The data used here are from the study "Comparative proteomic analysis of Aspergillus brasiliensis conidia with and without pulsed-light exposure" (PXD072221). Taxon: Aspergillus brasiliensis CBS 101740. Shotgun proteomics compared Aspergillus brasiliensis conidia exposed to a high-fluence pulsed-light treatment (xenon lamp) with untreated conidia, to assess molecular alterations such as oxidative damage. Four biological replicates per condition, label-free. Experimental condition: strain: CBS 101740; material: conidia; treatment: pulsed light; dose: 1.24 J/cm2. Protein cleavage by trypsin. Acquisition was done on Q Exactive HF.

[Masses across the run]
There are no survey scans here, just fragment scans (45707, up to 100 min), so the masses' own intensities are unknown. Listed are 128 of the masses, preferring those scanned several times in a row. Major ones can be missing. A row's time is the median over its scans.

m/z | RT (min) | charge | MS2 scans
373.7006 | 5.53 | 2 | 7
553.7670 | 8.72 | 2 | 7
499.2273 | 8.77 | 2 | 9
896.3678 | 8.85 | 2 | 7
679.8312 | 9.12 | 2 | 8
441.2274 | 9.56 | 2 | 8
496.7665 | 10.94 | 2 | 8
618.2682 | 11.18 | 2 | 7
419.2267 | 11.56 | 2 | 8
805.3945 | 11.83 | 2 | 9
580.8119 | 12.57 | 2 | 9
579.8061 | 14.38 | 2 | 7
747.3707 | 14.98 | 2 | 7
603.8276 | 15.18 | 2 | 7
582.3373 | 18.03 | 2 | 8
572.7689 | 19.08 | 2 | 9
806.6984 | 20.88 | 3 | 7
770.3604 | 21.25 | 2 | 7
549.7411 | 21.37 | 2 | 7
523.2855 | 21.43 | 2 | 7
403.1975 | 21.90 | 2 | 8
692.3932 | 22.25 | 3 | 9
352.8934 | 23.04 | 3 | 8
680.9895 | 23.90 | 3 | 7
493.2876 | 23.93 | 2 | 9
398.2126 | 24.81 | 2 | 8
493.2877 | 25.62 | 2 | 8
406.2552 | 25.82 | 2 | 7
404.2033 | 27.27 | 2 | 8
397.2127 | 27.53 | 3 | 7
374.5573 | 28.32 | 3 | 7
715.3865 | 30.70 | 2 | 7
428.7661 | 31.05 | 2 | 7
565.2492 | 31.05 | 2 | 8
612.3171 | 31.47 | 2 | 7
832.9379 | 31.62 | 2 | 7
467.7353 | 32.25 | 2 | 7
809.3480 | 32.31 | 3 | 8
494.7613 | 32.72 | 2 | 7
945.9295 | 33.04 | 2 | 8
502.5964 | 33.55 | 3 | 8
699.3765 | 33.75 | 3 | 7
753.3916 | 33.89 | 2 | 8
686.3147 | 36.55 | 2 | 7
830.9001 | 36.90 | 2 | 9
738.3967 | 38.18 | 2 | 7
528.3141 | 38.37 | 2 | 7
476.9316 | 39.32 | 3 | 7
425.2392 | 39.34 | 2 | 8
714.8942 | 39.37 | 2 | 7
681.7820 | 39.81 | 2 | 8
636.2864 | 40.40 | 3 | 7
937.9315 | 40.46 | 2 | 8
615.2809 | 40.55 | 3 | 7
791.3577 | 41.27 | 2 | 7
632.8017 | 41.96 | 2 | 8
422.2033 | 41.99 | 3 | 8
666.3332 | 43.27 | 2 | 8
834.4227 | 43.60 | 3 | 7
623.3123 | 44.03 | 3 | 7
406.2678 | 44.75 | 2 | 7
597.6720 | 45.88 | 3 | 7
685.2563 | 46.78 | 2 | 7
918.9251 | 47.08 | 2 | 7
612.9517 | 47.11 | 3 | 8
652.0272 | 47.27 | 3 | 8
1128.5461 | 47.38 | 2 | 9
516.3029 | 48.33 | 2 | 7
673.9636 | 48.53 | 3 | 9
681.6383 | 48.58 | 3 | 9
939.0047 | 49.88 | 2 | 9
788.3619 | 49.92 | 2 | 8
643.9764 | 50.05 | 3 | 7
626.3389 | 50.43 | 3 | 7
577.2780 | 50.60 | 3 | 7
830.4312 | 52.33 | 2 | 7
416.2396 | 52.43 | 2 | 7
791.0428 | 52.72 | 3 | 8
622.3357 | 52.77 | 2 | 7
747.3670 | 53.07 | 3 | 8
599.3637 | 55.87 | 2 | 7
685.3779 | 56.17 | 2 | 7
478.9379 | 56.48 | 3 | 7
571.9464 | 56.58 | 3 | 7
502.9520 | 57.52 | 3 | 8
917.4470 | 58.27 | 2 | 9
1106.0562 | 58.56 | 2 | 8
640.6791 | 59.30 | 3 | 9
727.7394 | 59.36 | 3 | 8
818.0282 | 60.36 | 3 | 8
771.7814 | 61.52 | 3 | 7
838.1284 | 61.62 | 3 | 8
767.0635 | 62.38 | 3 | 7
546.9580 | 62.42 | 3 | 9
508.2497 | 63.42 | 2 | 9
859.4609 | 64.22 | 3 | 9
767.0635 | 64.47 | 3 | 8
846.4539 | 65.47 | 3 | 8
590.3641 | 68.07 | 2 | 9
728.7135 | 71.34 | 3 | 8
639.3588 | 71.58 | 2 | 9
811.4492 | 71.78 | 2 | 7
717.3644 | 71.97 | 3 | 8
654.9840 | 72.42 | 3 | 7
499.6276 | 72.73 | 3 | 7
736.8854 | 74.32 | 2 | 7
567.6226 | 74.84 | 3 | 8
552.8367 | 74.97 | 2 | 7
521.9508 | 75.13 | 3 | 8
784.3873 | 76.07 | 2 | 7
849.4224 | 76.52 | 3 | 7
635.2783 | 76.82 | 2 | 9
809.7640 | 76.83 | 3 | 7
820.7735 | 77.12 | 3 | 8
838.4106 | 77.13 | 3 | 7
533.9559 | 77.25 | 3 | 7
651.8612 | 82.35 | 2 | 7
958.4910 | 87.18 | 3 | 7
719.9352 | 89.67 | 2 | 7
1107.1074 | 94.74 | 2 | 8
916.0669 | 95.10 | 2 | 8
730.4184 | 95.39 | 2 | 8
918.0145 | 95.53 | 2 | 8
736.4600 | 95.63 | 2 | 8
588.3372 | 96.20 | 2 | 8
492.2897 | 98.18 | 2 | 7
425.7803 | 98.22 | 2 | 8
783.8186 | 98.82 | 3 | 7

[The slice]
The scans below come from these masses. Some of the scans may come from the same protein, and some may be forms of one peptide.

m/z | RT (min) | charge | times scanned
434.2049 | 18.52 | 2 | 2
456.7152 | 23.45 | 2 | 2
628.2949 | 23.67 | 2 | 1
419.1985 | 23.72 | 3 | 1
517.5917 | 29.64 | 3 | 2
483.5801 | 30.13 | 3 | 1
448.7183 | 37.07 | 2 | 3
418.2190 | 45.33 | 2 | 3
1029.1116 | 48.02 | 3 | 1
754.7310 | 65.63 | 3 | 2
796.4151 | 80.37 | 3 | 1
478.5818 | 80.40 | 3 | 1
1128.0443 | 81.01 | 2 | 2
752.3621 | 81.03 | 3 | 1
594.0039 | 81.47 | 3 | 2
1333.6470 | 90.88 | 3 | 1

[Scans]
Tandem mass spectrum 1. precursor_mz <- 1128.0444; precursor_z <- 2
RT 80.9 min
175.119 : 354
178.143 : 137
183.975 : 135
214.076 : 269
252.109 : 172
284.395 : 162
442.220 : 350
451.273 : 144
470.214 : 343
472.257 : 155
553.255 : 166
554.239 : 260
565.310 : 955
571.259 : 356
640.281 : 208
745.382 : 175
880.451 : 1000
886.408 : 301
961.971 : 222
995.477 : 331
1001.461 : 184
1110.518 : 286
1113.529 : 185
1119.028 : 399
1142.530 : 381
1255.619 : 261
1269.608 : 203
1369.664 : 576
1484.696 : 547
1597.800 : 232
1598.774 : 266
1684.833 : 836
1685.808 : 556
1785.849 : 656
Candidate: FANHTSLDNLFDSLDNIYR
Est. probability: 99%
From: Uncharacterized protein (ASPBRDRAFT_119451, A0A1L9USW0)
Annotated peaks: 175.12: y1; 252.11: NH internal; 442.22: a4; 451.27: y3; 470.21: b4; 553.26: b5-H2O; 554.24: b5-NH3; 565.31: y4; 571.26: b5; 640.28: b6-H2O; 880.45: y7; 886.41: b8; 961.97: y16^2; 995.48: y8; 1113.53: b10; 1119.03: prec-H2O^2; 1142.53: y9; 1255.62: y10; 1369.66: y11; 1484.70: y12; 1597.80: y13; 1684.83: y14; 1785.85: y15

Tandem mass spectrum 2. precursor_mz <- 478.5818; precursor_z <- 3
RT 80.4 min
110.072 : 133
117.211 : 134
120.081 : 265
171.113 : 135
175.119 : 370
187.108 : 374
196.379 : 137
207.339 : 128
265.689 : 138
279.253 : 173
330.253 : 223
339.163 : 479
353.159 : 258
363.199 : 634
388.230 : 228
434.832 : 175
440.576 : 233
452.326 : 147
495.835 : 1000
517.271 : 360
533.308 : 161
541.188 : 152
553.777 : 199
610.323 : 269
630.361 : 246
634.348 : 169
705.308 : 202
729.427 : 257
Candidate: DVILPEVLENVR with a calcium ion in place of two protons (+37.947 Da) (unlocalised)
Est. probability: 90%
From: Uncharacterized protein (ASPBRDRAFT_119451, A0A1L9USW0)
Annotated peaks: 175.12: y1; 187.11: a2; 388.23: y3; 517.27: y4; 553.78: y9^2; 610.32: y10^2; 630.36: y5; 705.31: b6; 729.43: y6

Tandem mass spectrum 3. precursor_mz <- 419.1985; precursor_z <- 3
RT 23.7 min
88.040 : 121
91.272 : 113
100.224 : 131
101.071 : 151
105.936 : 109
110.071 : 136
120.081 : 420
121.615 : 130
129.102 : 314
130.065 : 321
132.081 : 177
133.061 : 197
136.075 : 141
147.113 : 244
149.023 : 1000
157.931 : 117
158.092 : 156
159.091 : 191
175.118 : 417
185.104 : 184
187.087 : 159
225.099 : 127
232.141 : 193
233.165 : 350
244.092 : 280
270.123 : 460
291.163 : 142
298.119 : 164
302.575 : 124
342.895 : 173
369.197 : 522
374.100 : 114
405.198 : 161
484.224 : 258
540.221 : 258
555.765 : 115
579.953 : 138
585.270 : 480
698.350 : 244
Candidate: QWDQLTDHGR
Est. probability: 99%
From: Uncharacterized protein (ASPBRDRAFT_119451, A0A1L9USW0)
Annotated peaks: 88.04: immonium D; 101.07: a1; 110.07: immonium H; 158.09: y1-NH3; 159.09: immonium W; 175.12: y1; 185.10: y3^2; 232.14: y2; 298.12: b2-NH3; 369.20: y3; 405.20: y7-NH3^2; 484.22: y4; 540.22: b4-H2O; 585.27: y5; 698.35: y6

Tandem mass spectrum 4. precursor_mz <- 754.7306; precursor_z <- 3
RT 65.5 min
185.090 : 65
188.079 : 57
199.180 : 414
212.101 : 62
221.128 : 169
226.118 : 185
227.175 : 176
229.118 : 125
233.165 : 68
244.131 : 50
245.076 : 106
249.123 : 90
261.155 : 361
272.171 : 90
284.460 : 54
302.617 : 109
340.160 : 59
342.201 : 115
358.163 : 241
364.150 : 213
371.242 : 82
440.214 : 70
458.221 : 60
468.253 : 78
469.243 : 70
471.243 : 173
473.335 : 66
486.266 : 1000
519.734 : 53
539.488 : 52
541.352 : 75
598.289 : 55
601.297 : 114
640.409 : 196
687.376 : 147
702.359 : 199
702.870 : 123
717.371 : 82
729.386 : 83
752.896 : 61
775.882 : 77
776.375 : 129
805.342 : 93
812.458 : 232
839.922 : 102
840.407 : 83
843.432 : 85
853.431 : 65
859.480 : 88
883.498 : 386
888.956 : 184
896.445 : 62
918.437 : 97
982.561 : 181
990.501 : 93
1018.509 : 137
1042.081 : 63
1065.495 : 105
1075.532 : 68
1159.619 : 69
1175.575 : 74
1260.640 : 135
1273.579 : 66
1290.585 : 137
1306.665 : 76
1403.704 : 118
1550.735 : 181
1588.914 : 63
Candidate: ILDELKFLGDQFNKDPQNK
Est. probability: 99%
From: Uncharacterized protein (ASPBRDRAFT_119451, A0A1L9USW0)
Annotated peaks: 199.18: a2; 226.12: PQ internal; 227.18: b2; 229.12: LD internal; 244.13: y2-NH3; 245.08: DE internal; 261.16: y2; 340.16: PQN internal; 342.20: b3; 358.16: LDE internal; 468.25: y4-H2O; 469.24: y4-NH3; 471.24: b4; 486.27: y4; 601.30: y5; 702.36: y12^2; 729.39: y6; 775.88: y13^2; 839.92: y14^2; 843.43: y7; 859.48: b7; 888.96: b15^2; 990.50: y8; 1018.51: y17^2; 1273.58: y11-NH3; 1290.59: y11; 1403.70: y12; 1550.74: y13
Probable second peptide in the scan: TFDYVAGDVGIVPR (2+, m/z 754.89): 249.12: b2; 272.17: y2; 364.15: b3; 371.24: y3; 640.41: y6; 812.46: y8; 883.50: y9; 982.56: y10

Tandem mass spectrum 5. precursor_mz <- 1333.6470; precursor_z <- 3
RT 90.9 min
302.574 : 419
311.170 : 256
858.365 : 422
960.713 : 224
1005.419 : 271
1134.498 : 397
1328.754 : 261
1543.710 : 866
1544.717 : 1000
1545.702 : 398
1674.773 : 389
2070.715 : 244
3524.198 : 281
Candidate: IEVSDPAADVVVENLVIESDNLMPNVVEFGSDNYFR with an M+3 precursor
Est. probability: 45%
Next best: IEVSDPAADVVVEN[Deamidated]LVIESDNLMPNVVEFGSDNYFR with an M+2 precursor, 10%
A deamidated peptide is hard to tell from a heavier isotope of the unmodified one.
From: Uncharacterized protein (ASPBRDRAFT_119451, A0A1L9USW0), if the peptide is right
Annotated peaks for the leading candidate: 311.17: PNV internal; 858.37: y7; 1134.50: y9; 1543.71: y13; 1544.72: y13 13C; 1674.77: y14

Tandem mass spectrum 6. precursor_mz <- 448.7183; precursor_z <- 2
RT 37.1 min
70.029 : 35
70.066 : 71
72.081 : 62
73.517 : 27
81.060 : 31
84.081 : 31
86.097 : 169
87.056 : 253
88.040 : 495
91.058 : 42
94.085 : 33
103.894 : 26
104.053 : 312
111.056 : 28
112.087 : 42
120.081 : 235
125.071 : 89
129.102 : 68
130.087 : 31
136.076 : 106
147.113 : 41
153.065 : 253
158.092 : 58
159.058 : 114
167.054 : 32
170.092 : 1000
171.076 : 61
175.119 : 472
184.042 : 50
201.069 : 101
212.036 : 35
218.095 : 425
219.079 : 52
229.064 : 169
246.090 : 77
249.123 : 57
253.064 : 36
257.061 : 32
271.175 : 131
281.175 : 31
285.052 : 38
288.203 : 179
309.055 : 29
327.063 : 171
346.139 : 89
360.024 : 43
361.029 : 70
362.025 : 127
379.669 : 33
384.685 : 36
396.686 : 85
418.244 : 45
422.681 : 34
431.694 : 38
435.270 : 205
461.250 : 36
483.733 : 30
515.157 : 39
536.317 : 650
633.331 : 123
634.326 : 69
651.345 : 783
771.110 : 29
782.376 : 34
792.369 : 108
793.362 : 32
Candidate: NMDTFIR
Est. probability: 99%
From: Uncharacterized protein (ASPBRDRAFT_119451, A0A1L9USW0)
Annotated peaks: 86.10: immonium L/I; 87.06: a1; 88.04: immonium D; 104.05: immonium M; 112.09: immonium R-NH3; 120.08: immonium F; 158.09: y1-NH3; 175.12: y1; 218.10: a2; 229.06: b2-NH3; 246.09: b2; 249.12: TF internal; 271.18: y2-NH3; 288.20: y2; 418.24: y3-NH3; 435.27: y3; 536.32: y4; 633.33: y5-H2O; 651.35: y5

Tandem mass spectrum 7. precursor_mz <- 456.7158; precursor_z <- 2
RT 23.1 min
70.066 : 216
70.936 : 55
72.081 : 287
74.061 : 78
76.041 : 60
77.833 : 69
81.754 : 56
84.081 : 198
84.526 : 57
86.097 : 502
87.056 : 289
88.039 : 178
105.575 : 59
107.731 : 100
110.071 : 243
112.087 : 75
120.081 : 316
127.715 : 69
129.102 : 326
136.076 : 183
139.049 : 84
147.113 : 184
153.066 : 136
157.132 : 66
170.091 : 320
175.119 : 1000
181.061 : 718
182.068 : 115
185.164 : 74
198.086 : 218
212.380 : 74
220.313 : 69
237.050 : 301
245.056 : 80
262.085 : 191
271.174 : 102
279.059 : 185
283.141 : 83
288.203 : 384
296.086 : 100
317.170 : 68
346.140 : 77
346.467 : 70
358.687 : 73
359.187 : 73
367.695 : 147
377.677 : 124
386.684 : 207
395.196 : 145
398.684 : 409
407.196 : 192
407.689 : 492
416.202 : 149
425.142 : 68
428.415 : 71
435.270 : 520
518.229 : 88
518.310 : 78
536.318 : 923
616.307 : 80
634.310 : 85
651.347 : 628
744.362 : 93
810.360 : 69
Relative to scan 6, this peptide measures about 16.00 Da heavier. Shared peaks include that scan's y1, y2, y3, y4 and y5. Moved by the same mass: scan 6's b2 to 262.09.
Candidate: NM[Oxidation]DTFIR
Est. probability: 99%
From: Uncharacterized protein (ASPBRDRAFT_119451, A0A1L9USW0)
Annotated peaks: 74.06: immonium T; 86.10: immonium L/I; 87.06: a1; 88.04: immonium D; 112.09: immonium R-NH3; 120.08: immonium F; 175.12: y1; 198.09: b2-CH4SO; 245.06: b2-NH3; 262.09: b2; 271.17: y2-NH3; 288.20: y2; 317.17: y5-H2O^2; 435.27: y3; 518.31: y4-H2O; 536.32: y4; 651.35: y5

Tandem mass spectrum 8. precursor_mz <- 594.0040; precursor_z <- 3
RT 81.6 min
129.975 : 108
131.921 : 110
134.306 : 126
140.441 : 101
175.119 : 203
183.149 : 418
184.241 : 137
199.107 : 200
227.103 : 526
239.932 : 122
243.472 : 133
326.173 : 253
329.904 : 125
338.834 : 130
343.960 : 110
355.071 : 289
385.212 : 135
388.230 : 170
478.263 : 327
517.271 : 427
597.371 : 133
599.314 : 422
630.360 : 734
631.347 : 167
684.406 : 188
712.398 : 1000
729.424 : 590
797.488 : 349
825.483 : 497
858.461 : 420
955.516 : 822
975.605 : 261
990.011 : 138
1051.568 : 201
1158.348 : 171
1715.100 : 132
Against scan 2, this peptide measures about 346.27 Da heavier. Shared peaks include scan 2's y1, y3, y4, y5 and y6. Shifted by that mass: scan 2's b6 to 1051.57 (b9 here).
Candidate: DIRDVILPEVLENVR
Est. probability: 99%
From: Uncharacterized protein (ASPBRDRAFT_119451, A0A1L9USW0)
Annotated peaks: 175.12: y1; 199.11: PE-CO internal; 227.10: PE internal; 326.17: PEV internal; 388.23: y3; 478.26: y8^2; 517.27: y4; 599.31: b5; 630.36: y5; 684.41: a6; 712.40: b6; 729.42: y6; 797.49: a7; 825.48: b7; 858.46: y7; 955.52: y8; 1051.57: b9

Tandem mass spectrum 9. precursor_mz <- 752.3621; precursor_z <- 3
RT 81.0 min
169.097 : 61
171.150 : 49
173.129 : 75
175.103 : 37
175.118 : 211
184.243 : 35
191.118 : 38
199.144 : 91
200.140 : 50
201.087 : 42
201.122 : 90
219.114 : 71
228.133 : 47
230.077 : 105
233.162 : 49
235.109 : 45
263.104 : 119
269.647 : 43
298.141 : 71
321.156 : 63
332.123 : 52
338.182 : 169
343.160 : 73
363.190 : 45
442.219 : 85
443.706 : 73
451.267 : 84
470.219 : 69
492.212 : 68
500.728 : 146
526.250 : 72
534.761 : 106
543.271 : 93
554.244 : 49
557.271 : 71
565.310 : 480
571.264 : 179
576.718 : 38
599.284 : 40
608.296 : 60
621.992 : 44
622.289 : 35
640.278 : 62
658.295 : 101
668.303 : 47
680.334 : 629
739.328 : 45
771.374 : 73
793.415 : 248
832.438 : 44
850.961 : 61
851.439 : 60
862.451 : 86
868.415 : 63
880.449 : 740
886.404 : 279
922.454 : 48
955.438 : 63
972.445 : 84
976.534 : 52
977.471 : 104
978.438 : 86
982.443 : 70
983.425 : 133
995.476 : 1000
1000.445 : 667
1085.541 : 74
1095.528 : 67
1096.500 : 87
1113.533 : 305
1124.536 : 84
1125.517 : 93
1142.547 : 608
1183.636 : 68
Same neutral mass as scan 1, at another charge and at about the same time. The peaks in common include that scan's b8, b10, y1, y3, y4, y7, y8 and y9.
Candidate: FANHTSLDNLFDSLDNIYR
Est. probability: 99%
From: Uncharacterized protein (ASPBRDRAFT_119451, A0A1L9USW0)
Annotated peaks: 173.13: SL-CO internal; 175.12: y1; 191.12: a2; 200.14: NL-CO internal; 201.12: SL internal; 219.11: b2; 228.13: NL internal; 230.08: DN internal; 235.11: FD-CO internal; 263.10: FD internal; 321.16: y2-NH3; 338.18: y2; 343.16: LDN internal; 442.22: a4; 443.71: b8^2; 451.27: y3; 470.22: b4; 492.21: b9-NH3^2; 500.73: b9^2; 543.27: a5; 554.24: b5-NH3; 557.27: b10^2; 565.31: y4; 571.26: b5; 622.29: b11-NH3^2; 640.28: b6-H2O; 658.30: b6; 680.33: y5; 771.37: b7; 793.42: y6; 862.45: y7-H2O; 880.45: y7; 886.40: b8; 977.47: y8-H2O; 978.44: y8-NH3; 982.44: b9-H2O; 983.43: b9-NH3; 995.48: y8; 1000.45: b9; 1085.54: a10; 1095.53: b10-H2O; 1096.50: b10-NH3; 1113.53: b10; 1124.54: y9-H2O; 1125.52: y9-NH3; 1142.55: y9

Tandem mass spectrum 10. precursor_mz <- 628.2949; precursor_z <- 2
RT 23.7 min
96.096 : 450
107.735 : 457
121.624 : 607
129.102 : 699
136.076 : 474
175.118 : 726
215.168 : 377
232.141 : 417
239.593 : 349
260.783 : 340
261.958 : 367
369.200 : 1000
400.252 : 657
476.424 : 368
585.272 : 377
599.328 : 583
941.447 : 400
The same neutral mass as scan 3, in a different charge state and at about the same time. The peaks in common include that scan's y1, y2, y3 and y5.
Candidate: QWDQLTDHGR
Est. probability: 99%
From: Uncharacterized protein (ASPBRDRAFT_119451, A0A1L9USW0)
Annotated peaks: 175.12: y1; 232.14: y2; 369.20: y3; 585.27: y5; 941.45: y8

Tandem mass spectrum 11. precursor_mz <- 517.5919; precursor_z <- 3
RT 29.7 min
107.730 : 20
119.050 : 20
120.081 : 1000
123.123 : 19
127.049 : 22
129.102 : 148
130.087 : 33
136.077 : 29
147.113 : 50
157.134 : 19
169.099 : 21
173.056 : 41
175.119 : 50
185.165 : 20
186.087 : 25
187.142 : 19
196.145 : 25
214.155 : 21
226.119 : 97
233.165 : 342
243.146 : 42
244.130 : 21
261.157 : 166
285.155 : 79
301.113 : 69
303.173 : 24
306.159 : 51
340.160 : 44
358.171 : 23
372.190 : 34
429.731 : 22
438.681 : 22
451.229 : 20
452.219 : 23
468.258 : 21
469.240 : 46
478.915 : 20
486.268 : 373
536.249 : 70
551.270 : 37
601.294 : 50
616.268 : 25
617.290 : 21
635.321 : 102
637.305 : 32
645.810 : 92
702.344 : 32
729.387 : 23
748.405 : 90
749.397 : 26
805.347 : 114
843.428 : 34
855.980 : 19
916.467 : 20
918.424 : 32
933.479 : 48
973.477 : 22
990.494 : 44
Against scan 4, this peptide measures about 711.42 Da lighter. Shared peaks include that scan's y4, y5, y6, y7, y8 and y12^2.
Candidate: FLGDQFNKDPQNK
Est. probability: 99%
From: Uncharacterized protein (ASPBRDRAFT_119451, A0A1L9USW0)
Annotated peaks: 120.08: immonium F; 129.10: y1-H2O; 130.09: y1-NH3; 147.11: y1; 173.06: GD internal; 226.12: PQ internal; 233.17: a2; 243.15: b2-H2O; 244.13: y2-NH3; 261.16: b2; 301.11: GDQ internal; 340.16: PQN internal; 358.17: NKD internal; 372.19: y3-NH3; 469.24: y4-NH3; 486.27: y4; 551.27: y9-NH3^2; 601.29: y5; 617.29: y10^2; 637.31: b11-NH3^2; 645.81: b11^2; 702.34: y12^2; 729.39: y6; 805.35: b7-NH3; 843.43: y7; 973.48: y8-NH3; 990.49: y8

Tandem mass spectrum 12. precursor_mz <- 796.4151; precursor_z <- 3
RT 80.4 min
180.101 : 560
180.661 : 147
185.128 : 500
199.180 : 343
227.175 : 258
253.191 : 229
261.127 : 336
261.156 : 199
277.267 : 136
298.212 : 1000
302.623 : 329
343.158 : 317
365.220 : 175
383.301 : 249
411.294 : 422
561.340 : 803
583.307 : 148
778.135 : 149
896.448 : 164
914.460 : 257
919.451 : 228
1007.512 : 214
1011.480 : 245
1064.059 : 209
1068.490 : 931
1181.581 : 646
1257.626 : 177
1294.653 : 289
Candidate: IM[Oxidation]ISVSGIQADLRDVSYYVNK
Est. probability: 60%
From: Uncharacterized protein (ASPBRDRAFT_119451, A0A1L9USW0), if the peptide is right
Annotated peaks: 261.13: b2; 261.16: y2; 914.46: y16^2; 1007.51: y18^2; 1064.06: b19^2
Probable second peptide in the scan: IAIIIGDGYDPVAFK (2+, m/z 796.44): 185.13: b2; 298.21: b3; 365.22: y3; 411.29: b4; 561.34: y5; 896.45: y8; 1011.48: y9; 1181.58: y11

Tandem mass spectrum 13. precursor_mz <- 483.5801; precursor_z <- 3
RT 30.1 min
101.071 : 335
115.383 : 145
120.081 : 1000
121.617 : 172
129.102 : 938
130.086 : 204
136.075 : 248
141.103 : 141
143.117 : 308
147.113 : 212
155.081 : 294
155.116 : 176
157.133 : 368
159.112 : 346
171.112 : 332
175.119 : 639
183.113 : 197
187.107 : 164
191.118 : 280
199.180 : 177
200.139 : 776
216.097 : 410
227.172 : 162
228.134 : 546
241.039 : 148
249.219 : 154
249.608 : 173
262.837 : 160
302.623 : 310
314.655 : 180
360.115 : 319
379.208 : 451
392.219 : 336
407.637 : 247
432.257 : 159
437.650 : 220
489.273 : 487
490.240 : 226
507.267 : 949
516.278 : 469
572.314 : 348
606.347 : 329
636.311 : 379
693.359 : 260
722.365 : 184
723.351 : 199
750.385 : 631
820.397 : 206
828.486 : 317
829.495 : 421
Candidate: NLSQQGAGSVQGFR
Est. probability: 99%
From: Uncharacterized protein (ASPBRDRAFT_119451, A0A1L9USW0)
Annotated peaks: 101.07: immonium Q; 120.08: immonium F; 175.12: y1; 200.14: a2; 216.10: AGS internal; 228.13: b2; 379.21: y3; 490.24: y4-NH3; 507.27: y4; 693.36: y6; 750.39: y7

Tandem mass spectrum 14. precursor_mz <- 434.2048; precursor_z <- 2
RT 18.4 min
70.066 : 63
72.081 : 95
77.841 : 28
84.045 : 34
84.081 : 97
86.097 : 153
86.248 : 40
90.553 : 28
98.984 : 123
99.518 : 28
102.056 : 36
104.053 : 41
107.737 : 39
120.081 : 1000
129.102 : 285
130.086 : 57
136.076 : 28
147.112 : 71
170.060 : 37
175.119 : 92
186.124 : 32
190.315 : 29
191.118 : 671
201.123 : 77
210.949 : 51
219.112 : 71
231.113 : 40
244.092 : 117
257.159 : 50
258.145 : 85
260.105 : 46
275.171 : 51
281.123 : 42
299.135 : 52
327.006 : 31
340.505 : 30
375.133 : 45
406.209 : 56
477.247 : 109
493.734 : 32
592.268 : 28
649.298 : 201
Candidate: AFGDAMQK
Est. probability: 99%
From: Uncharacterized protein (ASPBRDRAFT_119451, A0A1L9USW0)
Annotated peaks: 84.05: immonium Q-NH3; 84.08: immonium K-NH3; 104.05: immonium M; 120.08: immonium F; 129.10: y1-H2O; 130.09: y1-NH3; 147.11: y1; 191.12: a2; 219.11: b2; 244.09: GDA internal; 257.16: y2-H2O; 258.15: y2-NH3; 260.11: MQ internal; 275.17: y2; 375.13: GDAM internal; 406.21: y3; 477.25: y4; 592.27: y5; 649.30: y6

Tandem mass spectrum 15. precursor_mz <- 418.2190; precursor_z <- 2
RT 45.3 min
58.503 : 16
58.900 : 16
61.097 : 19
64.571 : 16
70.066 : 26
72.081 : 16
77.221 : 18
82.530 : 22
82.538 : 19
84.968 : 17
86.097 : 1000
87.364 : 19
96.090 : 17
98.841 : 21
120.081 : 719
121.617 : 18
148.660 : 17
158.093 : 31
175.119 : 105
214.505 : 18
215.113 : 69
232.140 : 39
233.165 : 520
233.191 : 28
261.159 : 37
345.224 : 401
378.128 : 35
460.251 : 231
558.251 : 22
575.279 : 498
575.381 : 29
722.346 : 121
Candidate: LFDDLGR
Est. probability: 99%
From: Uncharacterized protein (ASPBRDRAFT_119451, A0A1L9USW0)
Annotated peaks: 86.10: immonium L/I; 120.08: immonium F; 158.09: y1-NH3; 175.12: y1; 215.11: y2-NH3; 232.14: y2; 233.17: a2; 261.16: b2; 345.22: y3; 378.13: FDD internal; 460.25: y4; 558.25: y5-NH3; 575.28: y5; 722.35: y6

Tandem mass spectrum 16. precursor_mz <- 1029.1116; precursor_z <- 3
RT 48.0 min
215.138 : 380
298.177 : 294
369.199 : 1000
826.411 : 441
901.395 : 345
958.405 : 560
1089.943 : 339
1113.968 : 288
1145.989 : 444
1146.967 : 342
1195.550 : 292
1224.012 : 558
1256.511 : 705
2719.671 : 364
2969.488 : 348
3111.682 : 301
Candidate: TLTEQGYIM[Oxidation]DDDC[Carbamidomethyl]N[Deamidated]RQWDQLTDHGR with an M+1 precursor
Est. probability: 60%
Next best: TLTEQGYIM[Oxidation]DDDC[Carbamidomethyl]NRQ[Deamidated]WDQLTDHGR with an M+1 precursor, 15%; TLTEQGYIM[Oxidation]DDDC[Carbamidomethyl]NRQWDQLTDHGR with an M+2 precursor, 10%
A deamidated peptide is hard to tell from a heavier isotope of the unmodified one.
From: Uncharacterized protein (ASPBRDRAFT_119451, A0A1L9USW0)
Annotated peaks for the leading candidate: 215.14: b2; 298.18: b3-H2O; 369.20: y3; 826.41: y7; 901.40: y14^2; 1089.94: y17^2; 1256.51: y20^2

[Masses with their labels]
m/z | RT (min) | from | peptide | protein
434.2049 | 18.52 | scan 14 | AFGDAMQK | Uncharacterized protein (A0A1L9USW0)
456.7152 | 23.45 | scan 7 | NM[Oxidation]DTFIR | Uncharacterized protein (A0A1L9USW0)
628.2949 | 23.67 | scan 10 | QWDQLTDHGR | Uncharacterized protein (A0A1L9USW0)
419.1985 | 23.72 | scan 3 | QWDQLTDHGR | Uncharacterized protein (A0A1L9USW0)
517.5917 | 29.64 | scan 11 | FLGDQFNKDPQNK | Uncharacterized protein (A0A1L9USW0)
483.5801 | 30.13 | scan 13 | NLSQQGAGSVQGFR | Uncharacterized protein (A0A1L9USW0)
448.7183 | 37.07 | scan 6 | NMDTFIR | Uncharacterized protein (A0A1L9USW0)
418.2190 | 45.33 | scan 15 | LFDDLGR | Uncharacterized protein (A0A1L9USW0)
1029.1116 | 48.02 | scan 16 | TLTEQGYIM[Oxidation]DDDC[Carbamidomethyl]N[Deamidated]RQWDQLTDHGR with an M+1 precursor (uncertain) | Uncharacterized protein (A0A1L9USW0)
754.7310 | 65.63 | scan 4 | ILDELKFLGDQFNKDPQNK | Uncharacterized protein (A0A1L9USW0)
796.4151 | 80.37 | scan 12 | IM[Oxidation]ISVSGIQADLRDVSYYVNK (uncertain) | Uncharacterized protein (A0A1L9USW0), if the peptide is right
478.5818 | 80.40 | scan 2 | DVILPEVLENVR with a calcium ion in place of two protons (+37.947 Da) (unlocalised) | Uncharacterized protein (A0A1L9USW0)
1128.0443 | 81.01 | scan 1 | FANHTSLDNLFDSLDNIYR | Uncharacterized protein (A0A1L9USW0)
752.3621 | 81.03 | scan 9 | FANHTSLDNLFDSLDNIYR | Uncharacterized protein (A0A1L9USW0)
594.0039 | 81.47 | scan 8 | DIRDVILPEVLENVR | Uncharacterized protein (A0A1L9USW0)
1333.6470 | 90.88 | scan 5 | IEVSDPAADVVVENLVIESDNLMPNVVEFGSDNYFR with an M+3 precursor (only a guess) | Uncharacterized protein (A0A1L9USW0), if the peptide is right

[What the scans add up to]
- Scans 1, 2, 3, 4, 6, 7, 8, 9, 10, 11, 13, 14, 15 and 16: 11 peptides of Uncharacterized protein (ASPBRDRAFT_119451, A0A1L9USW0). These scans cover residues 326-339, 358-376, 390-396, 398-422, 436-469 and 484-498 of its 909 residues. Scans 5 and 12 may belong here too.